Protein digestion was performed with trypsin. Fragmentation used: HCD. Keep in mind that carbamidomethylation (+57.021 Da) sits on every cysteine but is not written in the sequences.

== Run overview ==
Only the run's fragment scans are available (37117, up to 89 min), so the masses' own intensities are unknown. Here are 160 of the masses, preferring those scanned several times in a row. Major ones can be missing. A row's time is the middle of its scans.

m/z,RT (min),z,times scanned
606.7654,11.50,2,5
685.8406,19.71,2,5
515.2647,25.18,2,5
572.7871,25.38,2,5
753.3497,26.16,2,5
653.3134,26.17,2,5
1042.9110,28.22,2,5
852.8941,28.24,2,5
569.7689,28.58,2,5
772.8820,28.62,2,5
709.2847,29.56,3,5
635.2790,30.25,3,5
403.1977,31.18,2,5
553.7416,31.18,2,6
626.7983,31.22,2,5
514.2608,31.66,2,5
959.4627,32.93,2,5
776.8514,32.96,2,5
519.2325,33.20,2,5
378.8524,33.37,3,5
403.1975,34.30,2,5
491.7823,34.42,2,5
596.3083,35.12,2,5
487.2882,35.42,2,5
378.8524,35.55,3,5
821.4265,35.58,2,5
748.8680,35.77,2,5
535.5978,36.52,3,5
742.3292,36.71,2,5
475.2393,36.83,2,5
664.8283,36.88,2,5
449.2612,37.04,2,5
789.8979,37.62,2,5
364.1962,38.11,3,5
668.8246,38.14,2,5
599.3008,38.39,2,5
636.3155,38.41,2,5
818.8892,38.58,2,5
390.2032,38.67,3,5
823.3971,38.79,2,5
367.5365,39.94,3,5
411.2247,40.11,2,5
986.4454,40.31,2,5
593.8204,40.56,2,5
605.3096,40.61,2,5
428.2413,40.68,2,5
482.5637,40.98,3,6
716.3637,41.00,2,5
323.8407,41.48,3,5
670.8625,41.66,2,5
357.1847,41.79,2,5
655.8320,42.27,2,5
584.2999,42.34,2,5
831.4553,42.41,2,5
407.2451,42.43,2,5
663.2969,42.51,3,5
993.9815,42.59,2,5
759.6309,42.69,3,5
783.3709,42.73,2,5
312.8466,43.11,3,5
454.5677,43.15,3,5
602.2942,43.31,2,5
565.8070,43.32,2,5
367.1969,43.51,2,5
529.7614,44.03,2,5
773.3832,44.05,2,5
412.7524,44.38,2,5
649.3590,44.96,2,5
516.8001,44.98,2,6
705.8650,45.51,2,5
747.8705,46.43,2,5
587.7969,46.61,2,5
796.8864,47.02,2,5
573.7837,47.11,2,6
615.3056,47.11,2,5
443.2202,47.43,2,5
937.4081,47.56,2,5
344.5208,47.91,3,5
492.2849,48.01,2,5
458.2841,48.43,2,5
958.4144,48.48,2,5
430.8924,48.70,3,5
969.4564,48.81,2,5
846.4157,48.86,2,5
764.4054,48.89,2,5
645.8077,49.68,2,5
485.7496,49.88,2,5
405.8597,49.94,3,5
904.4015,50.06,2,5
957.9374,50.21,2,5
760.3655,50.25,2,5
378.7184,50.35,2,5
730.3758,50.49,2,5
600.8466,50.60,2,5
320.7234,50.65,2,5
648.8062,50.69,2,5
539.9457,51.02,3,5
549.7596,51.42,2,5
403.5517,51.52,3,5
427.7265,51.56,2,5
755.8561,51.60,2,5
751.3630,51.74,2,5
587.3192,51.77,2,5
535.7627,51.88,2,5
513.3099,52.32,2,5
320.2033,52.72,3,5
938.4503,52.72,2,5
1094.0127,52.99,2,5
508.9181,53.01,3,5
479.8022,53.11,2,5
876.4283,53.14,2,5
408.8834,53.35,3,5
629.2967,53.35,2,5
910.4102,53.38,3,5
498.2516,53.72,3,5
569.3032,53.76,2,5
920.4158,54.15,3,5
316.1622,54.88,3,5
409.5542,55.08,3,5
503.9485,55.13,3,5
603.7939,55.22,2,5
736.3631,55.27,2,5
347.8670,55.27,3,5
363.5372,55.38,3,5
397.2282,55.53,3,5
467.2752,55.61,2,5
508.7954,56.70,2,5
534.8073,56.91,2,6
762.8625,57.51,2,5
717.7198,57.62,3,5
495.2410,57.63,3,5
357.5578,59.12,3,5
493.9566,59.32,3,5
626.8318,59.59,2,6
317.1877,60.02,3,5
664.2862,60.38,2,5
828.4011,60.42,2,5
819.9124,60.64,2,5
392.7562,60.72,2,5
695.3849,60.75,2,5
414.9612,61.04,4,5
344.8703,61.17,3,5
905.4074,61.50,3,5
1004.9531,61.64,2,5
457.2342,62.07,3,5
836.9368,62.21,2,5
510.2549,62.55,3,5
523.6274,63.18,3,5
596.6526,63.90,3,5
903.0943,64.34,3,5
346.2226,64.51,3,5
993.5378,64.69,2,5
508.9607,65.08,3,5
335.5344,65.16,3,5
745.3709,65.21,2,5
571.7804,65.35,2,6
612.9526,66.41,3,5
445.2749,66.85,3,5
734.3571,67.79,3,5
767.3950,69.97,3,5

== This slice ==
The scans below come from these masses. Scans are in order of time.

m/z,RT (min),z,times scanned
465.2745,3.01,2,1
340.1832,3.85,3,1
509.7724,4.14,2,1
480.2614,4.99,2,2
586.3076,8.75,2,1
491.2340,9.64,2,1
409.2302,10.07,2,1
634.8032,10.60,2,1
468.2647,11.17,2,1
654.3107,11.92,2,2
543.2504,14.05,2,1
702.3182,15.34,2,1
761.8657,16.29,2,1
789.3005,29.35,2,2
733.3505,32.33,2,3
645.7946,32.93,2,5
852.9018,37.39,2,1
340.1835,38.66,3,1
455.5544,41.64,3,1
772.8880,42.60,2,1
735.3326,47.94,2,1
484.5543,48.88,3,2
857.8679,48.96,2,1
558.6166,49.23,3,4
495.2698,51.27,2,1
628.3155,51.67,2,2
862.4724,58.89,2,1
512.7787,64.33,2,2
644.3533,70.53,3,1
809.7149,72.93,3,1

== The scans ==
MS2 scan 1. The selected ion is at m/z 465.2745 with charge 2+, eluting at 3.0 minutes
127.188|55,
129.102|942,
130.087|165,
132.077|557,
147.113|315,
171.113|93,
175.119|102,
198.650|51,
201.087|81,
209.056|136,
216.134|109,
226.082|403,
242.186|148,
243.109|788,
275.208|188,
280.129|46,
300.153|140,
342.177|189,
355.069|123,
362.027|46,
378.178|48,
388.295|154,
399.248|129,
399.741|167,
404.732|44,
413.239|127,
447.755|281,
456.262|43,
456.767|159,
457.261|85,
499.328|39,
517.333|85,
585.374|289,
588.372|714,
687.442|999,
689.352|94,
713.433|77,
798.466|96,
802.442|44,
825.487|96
Candidates, best first:
1. NQVAELKK (0.99)
Peaks accounted for:
  129.102 y1-H2O
  130.087 y1-NH3
  147.113 y1
  171.113 int(VA)
  201.087 int(AE)
  226.082 b2-NH3
  242.186 int(LK)
  243.109 b2
  275.208 y2
  300.153 int(VAE)
  342.177 b3
  388.295 y3
  399.248 y7-H2O^2+
  399.741 y7-NH3^2+
  413.239 int(VAEL)
  456.767 parent-NH3^2+
  499.328 y4-H2O
  517.333 y4
  588.372 y5
  687.442 y6
  798.466 y7-NH3

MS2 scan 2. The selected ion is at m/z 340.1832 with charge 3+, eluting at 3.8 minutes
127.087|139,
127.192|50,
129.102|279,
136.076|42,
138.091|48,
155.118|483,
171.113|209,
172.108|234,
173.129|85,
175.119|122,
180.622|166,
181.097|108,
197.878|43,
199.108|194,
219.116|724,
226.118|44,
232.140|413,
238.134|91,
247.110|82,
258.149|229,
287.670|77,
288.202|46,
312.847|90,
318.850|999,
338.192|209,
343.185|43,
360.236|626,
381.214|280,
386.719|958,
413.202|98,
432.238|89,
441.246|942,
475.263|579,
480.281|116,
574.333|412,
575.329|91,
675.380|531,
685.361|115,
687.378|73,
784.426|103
Candidates, best first:
1. M(+15.99)VPTVDKGR (0.99)
Peaks accounted for:
  171.113 int(PT-CO)
  172.108 y3-NH3^2+
  175.119 y1
  180.622 y3^2+
  181.097 int(PT-H2O)
  199.108 int(PT)
  219.116 a2
  232.140 y2
  238.134 y4^2+
  247.110 b2
  258.149 y7^3+
  287.670 y5^2+
  318.850 parent-CH4SO^3+
  338.192 y6^2+
  360.236 y3
  381.214 b4-CH4SO
  386.719 y7^2+
  413.202 int(PTVD)
  475.263 y4
  480.281 b5-CH4SO
  574.333 y5
  675.380 y6

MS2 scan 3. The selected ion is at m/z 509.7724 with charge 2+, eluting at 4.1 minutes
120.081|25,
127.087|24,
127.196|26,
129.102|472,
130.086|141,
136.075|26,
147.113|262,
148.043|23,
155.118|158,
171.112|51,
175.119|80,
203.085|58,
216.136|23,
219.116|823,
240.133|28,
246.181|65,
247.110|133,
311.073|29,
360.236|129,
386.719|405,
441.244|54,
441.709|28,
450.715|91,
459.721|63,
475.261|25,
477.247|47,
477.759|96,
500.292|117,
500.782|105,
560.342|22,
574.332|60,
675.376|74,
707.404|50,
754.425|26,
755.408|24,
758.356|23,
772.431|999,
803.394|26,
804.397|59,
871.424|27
Same neutral mass as scan 2, in a different charge state and at about the same time. Recurring here: that scan's b2, y1, y3, y4, y5, y6 and y7^2+.
Candidates, best first:
1. M(+15.99)VPTVDKGR (0.99)
Peaks accounted for:
  175.119 y1
  219.116 a2
  247.110 b2
  360.236 y3
  386.719 y7^2+
  475.261 y4
  574.332 y5
  675.376 y6
  754.425 y7-H2O
  755.408 y7-NH3
  772.431 y7

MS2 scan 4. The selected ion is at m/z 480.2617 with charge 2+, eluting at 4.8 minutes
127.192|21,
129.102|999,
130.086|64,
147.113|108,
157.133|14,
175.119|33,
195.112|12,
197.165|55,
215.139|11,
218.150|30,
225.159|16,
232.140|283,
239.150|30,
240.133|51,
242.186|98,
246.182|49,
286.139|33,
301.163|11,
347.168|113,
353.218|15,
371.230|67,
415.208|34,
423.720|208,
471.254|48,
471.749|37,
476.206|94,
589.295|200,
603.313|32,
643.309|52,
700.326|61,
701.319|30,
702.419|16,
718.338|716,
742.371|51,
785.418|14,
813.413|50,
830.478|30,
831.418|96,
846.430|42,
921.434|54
Candidates, best first:
1. IKNGDDVAK (0.75)
2. another sequence or form (0.25)
Peaks accounted for:
  129.102 y1-H2O
  130.086 y1-NH3
  147.113 y1
  218.150 y2
  225.159 b2-NH3
  242.186 b2
  286.139 int(DVA)
  415.208 y8-NH3^2+
  423.720 y8^2+
  471.254 parent-H2O^2+
  471.749 parent-NH3^2+
  643.309 b6
  700.326 y7-H2O
  718.338 y7
  742.371 b7
  785.418 a8
  813.413 b8
  846.430 y8

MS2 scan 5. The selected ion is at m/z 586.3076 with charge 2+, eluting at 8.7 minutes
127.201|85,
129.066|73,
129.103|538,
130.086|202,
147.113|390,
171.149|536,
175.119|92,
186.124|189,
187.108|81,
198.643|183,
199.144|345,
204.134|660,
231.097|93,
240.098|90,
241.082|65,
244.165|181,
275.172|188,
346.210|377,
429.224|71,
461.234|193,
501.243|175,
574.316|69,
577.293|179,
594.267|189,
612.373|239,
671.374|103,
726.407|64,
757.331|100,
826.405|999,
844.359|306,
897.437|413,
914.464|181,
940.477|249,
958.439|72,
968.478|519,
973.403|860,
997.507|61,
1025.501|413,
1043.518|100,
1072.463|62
Candidates, best first:
1. (+42.01)-SSQRPIDAAGK (0.99)
Peaks accounted for:
  129.066 int(AG)
  129.103 y1-H2O
  130.086 y1-NH3
  147.113 y1
  186.124 y2-H2O
  187.108 y2-NH3
  204.134 y2
  275.172 y3
  346.210 y4
  461.234 y5
  501.243 b4
  574.316 y6
  577.293 parent-H2O^2+
  671.374 y7
  826.405 b7
  897.437 b8
  968.478 b9
  997.507 a10
  1025.501 b10

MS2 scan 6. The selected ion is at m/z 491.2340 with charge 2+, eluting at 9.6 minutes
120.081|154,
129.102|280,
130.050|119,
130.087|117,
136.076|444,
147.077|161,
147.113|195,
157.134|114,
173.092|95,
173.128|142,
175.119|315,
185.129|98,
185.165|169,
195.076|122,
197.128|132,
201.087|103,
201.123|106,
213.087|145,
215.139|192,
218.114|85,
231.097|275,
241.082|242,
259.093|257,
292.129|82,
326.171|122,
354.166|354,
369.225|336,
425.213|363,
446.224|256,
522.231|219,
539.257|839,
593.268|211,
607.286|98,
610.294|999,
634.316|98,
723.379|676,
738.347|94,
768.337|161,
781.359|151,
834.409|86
Candidates, best first:
1. EELANSYR (0.99)
Peaks accounted for:
  136.076 imm(Y)
  157.134 int(LA-CO)
  175.119 y1
  185.129 int(LA)
  231.097 a2
  241.082 b2-H2O
  259.093 b2
  354.166 b3-H2O
  425.213 y3
  522.231 y4-NH3
  539.257 y4
  593.268 y5-NH3
  610.294 y5
  723.379 y6
  834.409 y7-H2O

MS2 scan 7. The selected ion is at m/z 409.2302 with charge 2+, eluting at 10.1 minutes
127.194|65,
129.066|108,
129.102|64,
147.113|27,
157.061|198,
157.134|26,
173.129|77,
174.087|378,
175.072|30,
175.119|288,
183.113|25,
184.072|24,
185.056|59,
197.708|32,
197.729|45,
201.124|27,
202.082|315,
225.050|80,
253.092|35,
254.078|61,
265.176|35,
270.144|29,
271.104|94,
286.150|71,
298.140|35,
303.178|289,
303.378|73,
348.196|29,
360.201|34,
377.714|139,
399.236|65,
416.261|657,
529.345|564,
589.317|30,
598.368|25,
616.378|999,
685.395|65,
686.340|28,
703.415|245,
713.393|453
Candidates, best first:
1. NSSLLQR (0.99)
Peaks accounted for:
  157.061 int(SS-H2O)
  173.129 int(SL-CO)
  174.087 a2
  175.072 int(SS)
  175.119 y1
  183.113 int(SL-H2O)
  184.072 b2-H2O
  185.056 b2-NH3
  201.124 int(SL)
  202.082 b2
  265.176 y4^2+
  271.104 b3-H2O
  286.150 y2-NH3
  303.178 y2
  399.236 y3-NH3
  416.261 y3
  529.345 y4
  598.368 y5-H2O
  616.378 y5
  685.395 y6-H2O
  703.415 y6

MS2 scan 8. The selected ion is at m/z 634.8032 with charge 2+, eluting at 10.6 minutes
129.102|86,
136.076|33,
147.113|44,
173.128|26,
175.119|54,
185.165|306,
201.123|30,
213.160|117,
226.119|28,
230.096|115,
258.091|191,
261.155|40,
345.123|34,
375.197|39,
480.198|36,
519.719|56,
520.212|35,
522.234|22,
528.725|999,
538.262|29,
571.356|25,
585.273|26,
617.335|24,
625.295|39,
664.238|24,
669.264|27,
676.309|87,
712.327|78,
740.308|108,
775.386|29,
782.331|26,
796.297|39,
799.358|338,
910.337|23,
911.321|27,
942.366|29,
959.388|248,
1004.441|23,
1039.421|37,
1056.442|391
Candidates, best first:
1. VLPCSSSYNNK (0.99)
Peaks accounted for:
  129.102 y1-H2O
  136.076 imm(Y)
  147.113 y1
  185.165 a2
  213.160 b2
  230.096 int(PC-CO)
  258.091 int(PC)
  261.155 y2
  345.123 int(PCS)
  375.197 y3
  480.198 y8^2+
  519.719 y9-H2O^2+
  520.212 y9-NH3^2+
  528.725 y9^2+
  538.262 y4
  585.273 y10^2+
  625.295 y5
  712.327 y6
  782.331 y7-NH3
  799.358 y7
  942.366 y8-NH3
  959.388 y8
  1039.421 y9-NH3
  1056.442 y9

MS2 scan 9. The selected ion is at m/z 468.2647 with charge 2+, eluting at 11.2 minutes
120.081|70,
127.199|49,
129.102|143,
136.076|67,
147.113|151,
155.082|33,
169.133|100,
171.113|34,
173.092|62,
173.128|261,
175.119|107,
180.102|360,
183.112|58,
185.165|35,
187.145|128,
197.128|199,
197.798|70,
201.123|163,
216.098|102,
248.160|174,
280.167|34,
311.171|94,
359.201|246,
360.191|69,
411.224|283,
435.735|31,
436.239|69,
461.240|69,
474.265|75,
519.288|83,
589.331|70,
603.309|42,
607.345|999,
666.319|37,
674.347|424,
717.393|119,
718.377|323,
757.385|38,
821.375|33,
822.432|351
Candidates, best first:
1. LSQPVYTK (0.99)
Peaks accounted for:
  129.102 y1-H2O
  136.076 imm(Y)
  147.113 y1
  169.133 int(PV-CO)
  173.128 a2
  183.112 b2-H2O
  197.128 int(PV)
  201.123 b2
  216.098 int(SQ)
  248.160 y2
  311.171 b3-H2O
  359.201 y6-H2O^2+
  360.191 int(PVY)
  411.224 y3
  461.240 int(PVYT)
  589.331 y5-H2O
  607.345 y5
  717.393 y6-H2O
  718.377 y6-NH3
  822.432 y7

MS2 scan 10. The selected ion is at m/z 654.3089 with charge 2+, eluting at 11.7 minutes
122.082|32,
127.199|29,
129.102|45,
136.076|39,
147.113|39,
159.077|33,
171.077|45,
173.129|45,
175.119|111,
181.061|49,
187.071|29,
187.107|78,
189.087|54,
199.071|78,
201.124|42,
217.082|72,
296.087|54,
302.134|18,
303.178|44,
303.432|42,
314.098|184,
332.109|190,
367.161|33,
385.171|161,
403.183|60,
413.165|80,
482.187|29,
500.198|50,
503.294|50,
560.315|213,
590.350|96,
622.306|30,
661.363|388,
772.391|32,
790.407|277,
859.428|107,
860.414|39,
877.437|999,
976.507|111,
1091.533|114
Candidates, best first:
1. ESDVSETGSLQR (0.99)
Peaks accounted for:
  159.077 int(TG)
  173.129 int(SL-CO)
  175.119 y1
  187.107 int(VS)
  189.087 a2
  199.071 b2-H2O
  201.124 int(SL)
  217.082 b2
  302.134 int(SDV)
  303.178 y2
  314.098 b3-H2O
  332.109 b3
  413.165 b4-H2O
  500.198 b5-H2O
  503.294 y4
  560.315 y5
  661.363 y6
  772.391 y7-H2O
  790.407 y7
  859.428 y8-H2O
  860.414 y8-NH3
  877.437 y8
  976.507 y9
  1091.533 y10

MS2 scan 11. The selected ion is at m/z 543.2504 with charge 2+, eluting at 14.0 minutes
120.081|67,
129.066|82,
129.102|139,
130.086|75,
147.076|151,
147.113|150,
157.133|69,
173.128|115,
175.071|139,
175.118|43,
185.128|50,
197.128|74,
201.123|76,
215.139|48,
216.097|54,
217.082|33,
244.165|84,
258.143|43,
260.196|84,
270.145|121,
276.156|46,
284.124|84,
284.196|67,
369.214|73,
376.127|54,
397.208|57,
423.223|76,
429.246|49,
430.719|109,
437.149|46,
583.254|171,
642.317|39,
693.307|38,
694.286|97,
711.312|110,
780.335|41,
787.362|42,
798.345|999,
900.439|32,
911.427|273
Candidates, best first:
1. SSISQCFEK (0.99)
Peaks accounted for:
  120.081 imm(F)
  129.102 y1-H2O
  130.086 y1-NH3
  147.076 a2
  147.113 y1
  173.128 int(SI-CO)
  175.071 b2
  201.123 int(SI)
  216.097 int(SQ)
  258.143 y2-H2O
  270.145 b3-H2O
  276.156 y2
  376.127 int(SQC)
  423.223 y3
  437.149 int(CFE)
  583.254 y4
  693.307 y5-H2O
  694.286 y5-NH3
  711.312 y5
  780.335 y6-H2O
  798.345 y6
  911.427 y7

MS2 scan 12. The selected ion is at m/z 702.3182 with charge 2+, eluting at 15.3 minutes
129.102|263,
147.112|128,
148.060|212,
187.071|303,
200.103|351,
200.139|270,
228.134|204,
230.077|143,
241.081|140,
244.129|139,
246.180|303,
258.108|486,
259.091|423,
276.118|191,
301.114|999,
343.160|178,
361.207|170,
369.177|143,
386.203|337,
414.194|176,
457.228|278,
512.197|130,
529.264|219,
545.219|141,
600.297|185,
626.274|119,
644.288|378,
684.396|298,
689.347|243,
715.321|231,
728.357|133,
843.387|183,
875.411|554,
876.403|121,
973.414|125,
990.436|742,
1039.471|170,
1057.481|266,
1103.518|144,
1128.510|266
Candidates, best first:
1. ADNLDGEDKVAQE (0.99)
Peaks accounted for:
  148.060 y1
  187.071 b2
  200.103 int(AQ)
  200.139 int(NL-CO)
  228.134 int(NL)
  230.077 int(DN)
  244.129 int(DK)
  258.108 y2-H2O
  259.091 y2-NH3
  276.118 y2
  301.114 b3
  343.160 int(DNL)
  386.203 a4
  414.194 b4
  512.197 b5-NH3
  689.347 y6
  875.411 y8
  973.414 y9-NH3
  990.436 y9
  1039.471 b10-H2O
  1057.481 b10
  1103.518 y10
  1128.510 b11

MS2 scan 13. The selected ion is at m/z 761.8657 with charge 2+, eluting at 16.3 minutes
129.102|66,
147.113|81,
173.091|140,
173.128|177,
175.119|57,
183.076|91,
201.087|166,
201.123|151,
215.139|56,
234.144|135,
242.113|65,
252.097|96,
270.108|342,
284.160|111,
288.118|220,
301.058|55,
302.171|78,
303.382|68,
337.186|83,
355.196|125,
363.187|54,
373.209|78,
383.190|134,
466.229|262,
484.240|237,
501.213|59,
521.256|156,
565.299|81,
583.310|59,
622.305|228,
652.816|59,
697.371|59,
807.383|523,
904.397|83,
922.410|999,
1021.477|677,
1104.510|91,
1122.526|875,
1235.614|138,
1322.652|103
Candidates, best first:
1. EASLTVDGQTGTESK (0.99)
Peaks accounted for:
  129.102 y1-H2O
  147.113 y1
  173.091 a2
  173.128 int(SL-CO)
  183.076 b2-H2O
  201.087 b2
  201.123 int(SL)
  215.139 int(LT)
  234.144 y2
  270.108 b3-H2O
  284.160 int(SLT-H2O)
  288.118 b3
  302.171 int(SLT)
  363.187 y3
  373.209 int(ASLT)
  383.190 b4-H2O
  484.240 b5-H2O
  521.256 y5
  583.310 b6-H2O
  622.305 y6
  652.816 y13-H2O^2+
  807.383 y8
  904.397 y9-H2O
  922.410 y9
  1021.477 y10
  1104.510 y11-H2O
  1122.526 y11
  1235.614 y12
  1322.652 y13

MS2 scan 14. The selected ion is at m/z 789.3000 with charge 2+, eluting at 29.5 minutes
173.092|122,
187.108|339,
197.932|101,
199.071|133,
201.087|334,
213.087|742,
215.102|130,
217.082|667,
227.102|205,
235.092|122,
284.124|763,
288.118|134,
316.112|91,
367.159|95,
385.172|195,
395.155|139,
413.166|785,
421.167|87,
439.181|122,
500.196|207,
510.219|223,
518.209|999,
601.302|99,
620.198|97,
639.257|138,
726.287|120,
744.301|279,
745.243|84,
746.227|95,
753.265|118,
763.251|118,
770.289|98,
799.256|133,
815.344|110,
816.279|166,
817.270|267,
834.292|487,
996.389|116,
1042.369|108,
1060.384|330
Candidates, best first:
1. DVGDNDM(+15.99)APEPDAES (0.90)
Peaks accounted for:
  173.092 int(AE-CO)
  187.108 a2
  201.087 int(AE)
  213.087 int(PD)
  215.102 b2
  217.082 y2-H2O
  227.102 int(PE)
  235.092 y2
  284.124 int(PDA)
  288.118 y3-H2O
  316.112 int(DAE)
  413.166 int(EPDA)
  439.181 int(PEPD)
  500.196 y5-H2O
  510.219 int(PEPDA)
  518.209 y5
  639.257 int(PEPDAE)
  726.287 y7-H2O
  744.301 y7
  745.243 b7-H2O
  746.227 b7-NH3
  763.251 b7
  770.289 b8-CH4SO
  815.344 y8
  816.279 b8-H2O
  817.270 b8-NH3
  834.292 b8
  996.389 b10-CH4SO
  1042.369 b10-H2O
  1060.384 b10

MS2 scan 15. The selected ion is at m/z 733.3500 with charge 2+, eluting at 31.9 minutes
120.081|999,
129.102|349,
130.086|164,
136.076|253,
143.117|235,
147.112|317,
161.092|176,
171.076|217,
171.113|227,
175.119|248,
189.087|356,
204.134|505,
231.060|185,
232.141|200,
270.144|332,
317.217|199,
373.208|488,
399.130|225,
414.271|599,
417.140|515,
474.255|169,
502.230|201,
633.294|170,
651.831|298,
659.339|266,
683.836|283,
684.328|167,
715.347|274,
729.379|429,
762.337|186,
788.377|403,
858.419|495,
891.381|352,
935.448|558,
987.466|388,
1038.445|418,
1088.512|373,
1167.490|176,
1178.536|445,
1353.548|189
Candidates, best first:
1. STVDQFEANTPEK (0.90)
Peaks accounted for:
  120.081 imm(F)
  129.102 y1-H2O
  130.086 y1-NH3
  147.112 y1
  161.092 a2
  171.076 b2-H2O
  189.087 b2
  270.144 b3-H2O
  373.208 y3
  474.255 y4
  659.339 y6
  788.377 y7
  935.448 y8
  1178.536 y10

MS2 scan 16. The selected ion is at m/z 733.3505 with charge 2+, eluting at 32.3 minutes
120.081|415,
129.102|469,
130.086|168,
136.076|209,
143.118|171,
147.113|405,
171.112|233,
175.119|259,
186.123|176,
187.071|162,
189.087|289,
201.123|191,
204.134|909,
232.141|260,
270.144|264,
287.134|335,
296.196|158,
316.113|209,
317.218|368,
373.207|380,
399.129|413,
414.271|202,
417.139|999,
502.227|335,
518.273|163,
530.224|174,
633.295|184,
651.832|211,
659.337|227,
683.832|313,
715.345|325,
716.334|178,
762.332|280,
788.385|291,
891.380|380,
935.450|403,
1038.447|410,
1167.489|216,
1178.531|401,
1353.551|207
Same precursor as scan 15 and at about the same time. The peaks in common include scan 15's b2, y1, y3, y6, y7, y8 and y10.
Candidates, best first:
1. STVDQFEANTPEK (0.90)
Peaks accounted for:
  120.081 imm(F)
  129.102 y1-H2O
  130.086 y1-NH3
  147.113 y1
  189.087 b2
  270.144 b3-H2O
  287.134 int(ANT)
  373.207 y3
  659.337 y6
  788.385 y7
  935.450 y8
  1178.531 y10

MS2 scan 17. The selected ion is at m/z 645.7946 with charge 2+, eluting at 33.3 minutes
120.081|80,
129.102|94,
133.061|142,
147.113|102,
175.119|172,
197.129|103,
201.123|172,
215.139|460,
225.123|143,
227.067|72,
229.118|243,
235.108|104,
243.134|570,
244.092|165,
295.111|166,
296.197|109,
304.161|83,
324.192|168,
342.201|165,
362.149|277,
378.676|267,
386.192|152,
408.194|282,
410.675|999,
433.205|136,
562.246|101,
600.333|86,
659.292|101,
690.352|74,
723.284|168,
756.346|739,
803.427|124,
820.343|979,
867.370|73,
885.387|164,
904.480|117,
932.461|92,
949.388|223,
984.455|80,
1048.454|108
Candidates, best first:
1. ELVEPPGCSM(+15.99)R (0.70)
2. ELVEPP(+15.99)GCSMR (0.30)
Peaks accounted for (first sequence):
  175.119 y1
  201.123 int(VE-CO)
  215.139 a2
  225.123 b2-H2O
  229.118 int(VE)
  243.134 b2
  324.192 b3-H2O
  342.201 b3
  362.149 y6^2+
  378.676 y7-CH4SO^2+
  410.675 y7^2+
  659.292 y6-CH4SO
  723.284 y6
  756.346 y7-CH4SO
  820.343 y7
  885.387 y8-CH4SO
  949.388 y8
  984.455 y9-CH4SO
  1048.454 y9

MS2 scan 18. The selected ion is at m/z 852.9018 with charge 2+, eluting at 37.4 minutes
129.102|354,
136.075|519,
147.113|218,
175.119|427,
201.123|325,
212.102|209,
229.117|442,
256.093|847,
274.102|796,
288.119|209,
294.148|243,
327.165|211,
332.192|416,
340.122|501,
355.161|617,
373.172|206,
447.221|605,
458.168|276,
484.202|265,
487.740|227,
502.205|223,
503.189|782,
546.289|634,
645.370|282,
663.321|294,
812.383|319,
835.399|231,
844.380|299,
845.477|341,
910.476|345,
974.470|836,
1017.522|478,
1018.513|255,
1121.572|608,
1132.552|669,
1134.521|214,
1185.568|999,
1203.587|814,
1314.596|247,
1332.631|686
Candidates, best first:
1. DGTVEADGDSLVVDGQK (0.99)
Peaks accounted for:
  129.102 y1-H2O
  147.113 y1
  201.123 int(TV)
  229.117 int(VE)
  256.093 b3-H2O
  274.102 b3
  332.192 y3
  355.161 b4-H2O
  373.172 b4
  447.221 y4
  484.202 b5-H2O
  546.289 y5
  844.380 parent-NH3^2+
  845.477 y8
  1017.522 y10
  1132.552 y11
  1185.568 y12-H2O
  1203.587 y12
  1332.631 y13

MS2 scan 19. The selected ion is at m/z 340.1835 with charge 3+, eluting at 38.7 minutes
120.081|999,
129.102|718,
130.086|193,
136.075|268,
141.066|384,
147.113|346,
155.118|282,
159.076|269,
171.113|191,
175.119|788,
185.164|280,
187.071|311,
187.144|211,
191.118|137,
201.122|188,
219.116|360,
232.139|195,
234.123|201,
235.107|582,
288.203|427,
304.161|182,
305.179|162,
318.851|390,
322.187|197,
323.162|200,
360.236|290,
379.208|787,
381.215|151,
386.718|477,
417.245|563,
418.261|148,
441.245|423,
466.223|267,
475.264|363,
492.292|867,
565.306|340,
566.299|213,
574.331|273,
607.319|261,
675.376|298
Same precursor as scan 2, but 35 min later. Shared peaks include that scan's y1, y2, y3, y4, y5, y6 and y7^2+.
Candidates, best first:
1. M(+15.99)VPTVDKGR (0.99)
Peaks accounted for:
  175.119 y1
  219.116 a2
  232.139 y2
  318.851 parent-CH4SO^3+
  360.236 y3
  381.215 b4-CH4SO
  386.718 y7^2+
  475.264 y4
  574.331 y5
  675.376 y6

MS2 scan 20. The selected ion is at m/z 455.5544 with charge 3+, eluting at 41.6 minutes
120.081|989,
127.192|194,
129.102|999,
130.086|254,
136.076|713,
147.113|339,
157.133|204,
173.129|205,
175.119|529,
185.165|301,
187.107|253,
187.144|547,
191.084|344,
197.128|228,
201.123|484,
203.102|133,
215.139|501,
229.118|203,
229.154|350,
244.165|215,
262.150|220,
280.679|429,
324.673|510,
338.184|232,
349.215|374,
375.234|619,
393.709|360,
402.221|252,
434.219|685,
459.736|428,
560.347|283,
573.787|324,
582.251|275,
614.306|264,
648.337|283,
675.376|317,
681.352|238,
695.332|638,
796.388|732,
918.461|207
Candidates, best first:
1. M(+15.99)ADLDQDGKLSR (0.99)
Peaks accounted for:
  175.119 y1
  191.084 a2
  262.150 y2
  280.679 y5^2+
  375.234 y3
  393.709 y7-NH3^2+
  402.221 y7^2+
  434.219 parent-CH4SO^3+
  459.736 y8^2+
  560.347 y5
  573.787 y10^2+
  675.376 y6
  918.461 y8

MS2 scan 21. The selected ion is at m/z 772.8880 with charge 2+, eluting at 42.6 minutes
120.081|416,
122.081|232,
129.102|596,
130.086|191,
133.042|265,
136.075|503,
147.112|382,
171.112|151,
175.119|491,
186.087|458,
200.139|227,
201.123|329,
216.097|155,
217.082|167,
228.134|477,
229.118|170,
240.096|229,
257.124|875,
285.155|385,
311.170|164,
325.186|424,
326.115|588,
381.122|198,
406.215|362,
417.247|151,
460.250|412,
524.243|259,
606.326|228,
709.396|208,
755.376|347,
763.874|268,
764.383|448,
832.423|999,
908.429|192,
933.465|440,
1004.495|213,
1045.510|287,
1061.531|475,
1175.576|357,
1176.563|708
Candidates, best first:
1. QGAINGATPESICVK (0.99)
Peaks accounted for:
  129.102 y1-H2O
  130.086 y1-NH3
  133.042 imm(C(cam))
  147.112 y1
  186.087 b2
  200.139 int(IN-CO)
  201.123 int(SI)
  217.082 int(ES)
  228.134 int(IN)
  240.096 b3-NH3
  257.124 b3
  285.155 int(ING)
  406.215 y3
  524.243 b6-NH3
  606.326 y5
  763.874 parent-H2O^2+
  764.383 parent-NH3^2+
  832.423 y7
  933.465 y8
  1004.495 y9
  1061.531 y10
  1175.576 y11

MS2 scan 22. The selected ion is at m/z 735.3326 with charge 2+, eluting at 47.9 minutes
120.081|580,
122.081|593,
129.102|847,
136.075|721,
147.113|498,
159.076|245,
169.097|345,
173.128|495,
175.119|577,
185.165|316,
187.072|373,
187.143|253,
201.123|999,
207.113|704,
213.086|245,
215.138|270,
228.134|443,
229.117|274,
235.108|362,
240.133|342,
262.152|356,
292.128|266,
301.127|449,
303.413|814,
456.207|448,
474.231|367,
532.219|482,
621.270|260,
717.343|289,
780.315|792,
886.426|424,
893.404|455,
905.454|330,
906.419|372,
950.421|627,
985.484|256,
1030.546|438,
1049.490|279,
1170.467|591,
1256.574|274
Candidates, best first:
1. SFGEVTDIM(+15.99)PDSR (0.99)
Peaks accounted for:
  120.081 imm(F)
  175.119 y1
  207.113 a2
  235.108 b2
  262.152 y2
  292.128 b3
  474.231 y4
  621.270 y5
  886.426 y8-CH4SO
  950.421 y8
  1049.490 y9

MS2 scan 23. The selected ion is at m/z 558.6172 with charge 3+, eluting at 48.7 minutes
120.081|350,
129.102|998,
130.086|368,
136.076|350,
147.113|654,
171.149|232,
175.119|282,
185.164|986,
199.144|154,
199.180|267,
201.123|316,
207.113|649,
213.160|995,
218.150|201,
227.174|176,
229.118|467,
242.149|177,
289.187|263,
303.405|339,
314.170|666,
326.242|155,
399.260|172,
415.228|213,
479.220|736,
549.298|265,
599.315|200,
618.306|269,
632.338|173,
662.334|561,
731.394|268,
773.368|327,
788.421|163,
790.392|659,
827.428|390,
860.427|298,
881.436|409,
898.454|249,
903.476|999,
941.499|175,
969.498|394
Candidates, best first:
1. KQSAPSSQEINDLEK (0.99)
Peaks accounted for:
  120.081 b2-H2O^2+
  129.102 y1-H2O
  130.086 y1-NH3
  147.113 y1
  415.228 b4
  599.315 b6
  618.306 y5
  731.394 y6
  773.368 y14^2+
  860.427 y7
Probable second peptide in the scan: VLIQSDELAK/2 at m/z 558.32, with b2 213.160, y2 218.150, b3 326.242, y6 662.334, y7 790.392, y8 903.476

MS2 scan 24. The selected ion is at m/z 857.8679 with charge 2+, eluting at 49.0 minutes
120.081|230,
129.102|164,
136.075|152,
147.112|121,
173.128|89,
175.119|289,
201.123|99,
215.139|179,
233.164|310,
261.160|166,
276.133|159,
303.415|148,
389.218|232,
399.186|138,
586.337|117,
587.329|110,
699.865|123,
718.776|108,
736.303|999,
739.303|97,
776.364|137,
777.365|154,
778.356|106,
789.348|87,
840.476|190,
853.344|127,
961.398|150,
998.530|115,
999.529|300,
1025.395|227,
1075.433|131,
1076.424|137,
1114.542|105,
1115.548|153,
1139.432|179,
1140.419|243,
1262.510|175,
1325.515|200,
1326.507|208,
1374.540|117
Candidates, best first:
1. IFQWNGDNSSM(+15.99)NER via the M+1 peak (0.80)
2. IFQWN(+0.98)GDNSSM(+15.99)NER (0.15)
Peaks accounted for (first sequence):
  120.081 imm(F)
  175.119 y1
  233.164 a2
  261.160 b2
  389.218 b3
  718.776 y12-NH3^2+
  739.303 y6
  789.348 y7-CH4SO
  853.344 y7
  961.398 y9-CH4SO
  1025.395 y9
  1075.433 y10-CH4SO
  1139.432 y10
  1325.515 y11

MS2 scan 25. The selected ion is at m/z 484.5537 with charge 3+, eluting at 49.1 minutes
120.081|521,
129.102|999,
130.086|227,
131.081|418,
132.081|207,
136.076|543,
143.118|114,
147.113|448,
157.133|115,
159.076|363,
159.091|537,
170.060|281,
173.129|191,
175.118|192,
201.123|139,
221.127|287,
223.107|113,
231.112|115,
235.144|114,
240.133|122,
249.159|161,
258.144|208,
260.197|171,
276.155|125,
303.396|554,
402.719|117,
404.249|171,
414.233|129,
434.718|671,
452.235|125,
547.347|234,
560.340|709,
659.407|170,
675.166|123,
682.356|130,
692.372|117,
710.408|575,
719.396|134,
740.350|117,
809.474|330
Candidates, best first:
1. WCDDDTVGVKEK (0.90)
Peaks accounted for:
  129.102 y1-H2O
  130.086 y1-NH3
  147.113 y1
  159.091 imm(W)
  258.144 y2-H2O
  276.155 y2
  404.249 y3
  414.233 int(GVKE)
  560.340 y5
  659.407 y6

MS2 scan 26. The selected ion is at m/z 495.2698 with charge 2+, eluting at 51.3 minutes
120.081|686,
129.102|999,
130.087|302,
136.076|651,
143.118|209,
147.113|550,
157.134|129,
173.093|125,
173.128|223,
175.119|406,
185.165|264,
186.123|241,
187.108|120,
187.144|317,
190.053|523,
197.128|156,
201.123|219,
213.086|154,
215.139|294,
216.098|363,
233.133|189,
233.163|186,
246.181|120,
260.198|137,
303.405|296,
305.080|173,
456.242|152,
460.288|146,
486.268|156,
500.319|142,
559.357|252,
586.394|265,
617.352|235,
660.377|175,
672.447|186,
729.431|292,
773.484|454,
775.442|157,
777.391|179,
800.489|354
Candidates, best first:
1. (+42.01)-M(+15.99)DVVAAVVK (0.95)
Peaks accounted for:
  129.102 y1-H2O
  130.087 y1-NH3
  147.113 y1
  190.053 b1
  246.181 y2
  305.080 b2
  486.268 parent-H2O^2+
  586.394 y6
  800.489 y8

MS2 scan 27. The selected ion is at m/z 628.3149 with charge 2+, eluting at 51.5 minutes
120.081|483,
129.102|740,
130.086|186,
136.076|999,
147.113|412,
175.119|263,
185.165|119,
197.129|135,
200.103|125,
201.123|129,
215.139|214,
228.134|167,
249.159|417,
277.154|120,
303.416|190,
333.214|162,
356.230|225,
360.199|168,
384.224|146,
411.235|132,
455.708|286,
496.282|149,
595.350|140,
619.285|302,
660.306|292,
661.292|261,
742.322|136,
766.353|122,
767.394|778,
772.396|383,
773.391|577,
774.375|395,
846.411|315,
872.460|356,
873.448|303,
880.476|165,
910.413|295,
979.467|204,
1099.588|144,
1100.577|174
Candidates, best first:
1. (-17.03)-QTYLGDVYSVK (0.99)
Peaks accounted for:
  129.102 y1-H2O
  130.086 y1-NH3
  136.076 imm(Y)
  147.113 y1
  333.214 y3
  496.282 y4
  595.350 y5
  661.292 b6
  767.394 y7
  880.476 y8
Probable second peptide in the scan: GVGGLVINADGQR/2 at m/z 628.34, with y1 175.119, y3 360.199, b5 384.224, y6 660.306, y7 773.391, y8 872.460, y11 1099.588

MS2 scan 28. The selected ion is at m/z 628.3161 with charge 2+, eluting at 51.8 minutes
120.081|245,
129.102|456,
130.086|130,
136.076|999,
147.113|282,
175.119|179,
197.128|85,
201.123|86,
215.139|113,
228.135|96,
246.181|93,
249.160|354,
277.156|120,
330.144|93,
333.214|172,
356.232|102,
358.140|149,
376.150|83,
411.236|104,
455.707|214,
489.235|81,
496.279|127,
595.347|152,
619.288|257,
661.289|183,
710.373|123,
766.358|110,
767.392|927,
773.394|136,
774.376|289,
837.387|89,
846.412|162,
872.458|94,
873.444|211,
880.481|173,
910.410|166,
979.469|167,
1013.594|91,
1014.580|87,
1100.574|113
Same precursor as scan 27 and at about the same time. Recurring here: scan 27's b6, y1, y3, y4, y5, y7 and y8.
Candidates, best first:
1. (-17.03)-QTYLGDVYSVK (0.99)
Peaks accounted for:
  129.102 y1-H2O
  130.086 y1-NH3
  136.076 imm(Y)
  147.113 y1
  246.181 y2
  249.160 int(YL-CO)
  277.156 int(YL)
  333.214 y3
  358.140 b3-H2O
  376.150 b3
  489.235 b4
  496.279 y4
  595.347 y5
  661.289 b6
  710.373 y6
  767.392 y7
  880.481 y8

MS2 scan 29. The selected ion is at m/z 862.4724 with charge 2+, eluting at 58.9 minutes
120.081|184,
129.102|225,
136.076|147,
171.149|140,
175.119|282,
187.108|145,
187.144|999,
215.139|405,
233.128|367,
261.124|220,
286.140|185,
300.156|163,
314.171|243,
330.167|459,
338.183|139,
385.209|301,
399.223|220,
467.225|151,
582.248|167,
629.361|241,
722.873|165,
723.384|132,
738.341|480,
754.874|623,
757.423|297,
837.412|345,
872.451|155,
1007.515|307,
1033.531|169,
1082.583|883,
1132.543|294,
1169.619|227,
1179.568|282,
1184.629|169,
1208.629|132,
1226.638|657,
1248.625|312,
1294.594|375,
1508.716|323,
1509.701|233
Candidates, best first:
1. VVDALGSPIDGAGPINTK (0.90)
Peaks accounted for:
  129.102 y1-H2O
  171.149 a2
  286.140 int(VDA)
  300.156 int(DAL)
  314.171 b3
  385.209 b4
  399.223 int(VDAL)
  629.361 y6
  757.423 y8
  872.451 y9
  1082.583 y11
  1169.619 y12
  1208.629 y13-H2O
  1226.638 y13

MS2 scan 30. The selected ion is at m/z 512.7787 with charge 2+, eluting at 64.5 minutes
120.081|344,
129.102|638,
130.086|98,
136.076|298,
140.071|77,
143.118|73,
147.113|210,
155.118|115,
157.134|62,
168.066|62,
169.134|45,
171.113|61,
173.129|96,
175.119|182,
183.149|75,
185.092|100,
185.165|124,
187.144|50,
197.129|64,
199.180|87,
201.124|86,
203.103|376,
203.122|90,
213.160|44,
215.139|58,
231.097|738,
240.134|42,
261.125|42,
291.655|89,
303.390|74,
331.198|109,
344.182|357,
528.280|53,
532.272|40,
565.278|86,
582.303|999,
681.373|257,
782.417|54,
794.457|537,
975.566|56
Candidates, best first:
1. TELVPYFR (0.70)
2. another sequence or form (0.30)
Peaks accounted for:
  120.081 imm(F)
  136.076 imm(Y)
  169.134 int(VP-CO)
  175.119 y1
  185.165 int(LV-CO)
  197.129 int(VP)
  203.103 a2
  213.160 int(LV)
  231.097 b2
  261.125 int(PY)
  291.655 y4^2+
  344.182 b3
  565.278 y4-NH3
  582.303 y4
  681.373 y5
  794.457 y6

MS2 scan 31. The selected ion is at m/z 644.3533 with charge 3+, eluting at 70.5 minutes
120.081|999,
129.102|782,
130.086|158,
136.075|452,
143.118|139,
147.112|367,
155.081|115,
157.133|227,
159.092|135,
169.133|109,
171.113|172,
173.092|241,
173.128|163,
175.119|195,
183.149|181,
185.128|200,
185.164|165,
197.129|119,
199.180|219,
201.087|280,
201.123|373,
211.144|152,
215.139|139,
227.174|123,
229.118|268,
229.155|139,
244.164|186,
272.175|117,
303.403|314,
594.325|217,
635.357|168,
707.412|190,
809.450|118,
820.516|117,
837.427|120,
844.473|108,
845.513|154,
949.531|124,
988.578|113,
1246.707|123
Candidates, best first:
1. AELGGKEPTVELLTQFAK (0.90)
Peaks accounted for:
  120.081 imm(F)
  129.102 y1-H2O
  130.086 y1-NH3
  147.112 y1
  173.092 a2
  201.087 b2
  201.123 y2-NH3
  594.325 y5
  707.412 y6
  809.450 y15^2+
  949.531 y8
  1246.707 y11

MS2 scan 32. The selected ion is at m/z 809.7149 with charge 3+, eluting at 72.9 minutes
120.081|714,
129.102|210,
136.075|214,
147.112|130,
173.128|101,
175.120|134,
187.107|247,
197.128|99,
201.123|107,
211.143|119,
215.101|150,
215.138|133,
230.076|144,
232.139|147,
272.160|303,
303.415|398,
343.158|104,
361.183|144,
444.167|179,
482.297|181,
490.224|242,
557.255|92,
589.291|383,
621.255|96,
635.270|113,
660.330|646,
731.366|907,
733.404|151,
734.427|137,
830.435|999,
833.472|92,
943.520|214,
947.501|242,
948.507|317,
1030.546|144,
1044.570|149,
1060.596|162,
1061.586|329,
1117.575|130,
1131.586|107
Candidates, best first:
1. SASEM(+15.99)VLADDNFSTIVAAVEEGR (0.99)
Peaks accounted for:
  120.081 imm(F)
  175.120 y1
  197.128 int(TI-H2O)
  215.138 int(TI)
  230.076 int(DN)
  232.139 y2
  361.183 y3
  490.224 y4
  557.255 b6-CH4SO
  589.291 y5
  621.255 b6
  660.330 y6
  731.366 y7
  830.435 y8
  943.520 y9
  1044.570 y10
  1131.586 y11

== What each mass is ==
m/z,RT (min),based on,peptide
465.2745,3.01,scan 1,NQVAELKK
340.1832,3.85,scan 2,M(+15.99)VPTVDKGR
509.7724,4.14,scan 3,M(+15.99)VPTVDKGR
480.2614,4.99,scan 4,IKNGDDVAK (uncertain)
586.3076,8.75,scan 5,(+42.01)-SSQRPIDAAGK
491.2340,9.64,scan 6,EELANSYR
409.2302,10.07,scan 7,NSSLLQR
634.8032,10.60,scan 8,VLPCSSSYNNK
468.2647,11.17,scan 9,LSQPVYTK
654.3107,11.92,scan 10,ESDVSETGSLQR
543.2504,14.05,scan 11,SSISQCFEK
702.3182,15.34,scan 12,ADNLDGEDKVAQE
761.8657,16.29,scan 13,EASLTVDGQTGTESK
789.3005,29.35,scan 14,DVGDNDM(+15.99)APEPDAES
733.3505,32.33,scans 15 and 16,STVDQFEANTPEK
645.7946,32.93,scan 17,ELVEPPGCSM(+15.99)R (site uncertain)
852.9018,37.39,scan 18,DGTVEADGDSLVVDGQK
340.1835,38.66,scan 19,M(+15.99)VPTVDKGR
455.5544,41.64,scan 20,M(+15.99)ADLDQDGKLSR
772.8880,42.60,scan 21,QGAINGATPESICVK
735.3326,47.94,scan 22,SFGEVTDIM(+15.99)PDSR
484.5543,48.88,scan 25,WCDDDTVGVKEK
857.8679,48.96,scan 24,IFQWNGDNSSM(+15.99)NER via the M+1 peak (uncertain)
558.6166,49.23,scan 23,KQSAPSSQEINDLEK
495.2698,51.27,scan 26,(+42.01)-M(+15.99)DVVAAVVK
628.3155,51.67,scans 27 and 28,(-17.03)-QTYLGDVYSVK
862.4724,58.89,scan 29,VVDALGSPIDGAGPINTK
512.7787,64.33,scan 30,TELVPYFR (uncertain)
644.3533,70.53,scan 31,AELGGKEPTVELLTQFAK
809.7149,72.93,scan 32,SASEM(+15.99)VLADDNFSTIVAAVEEGR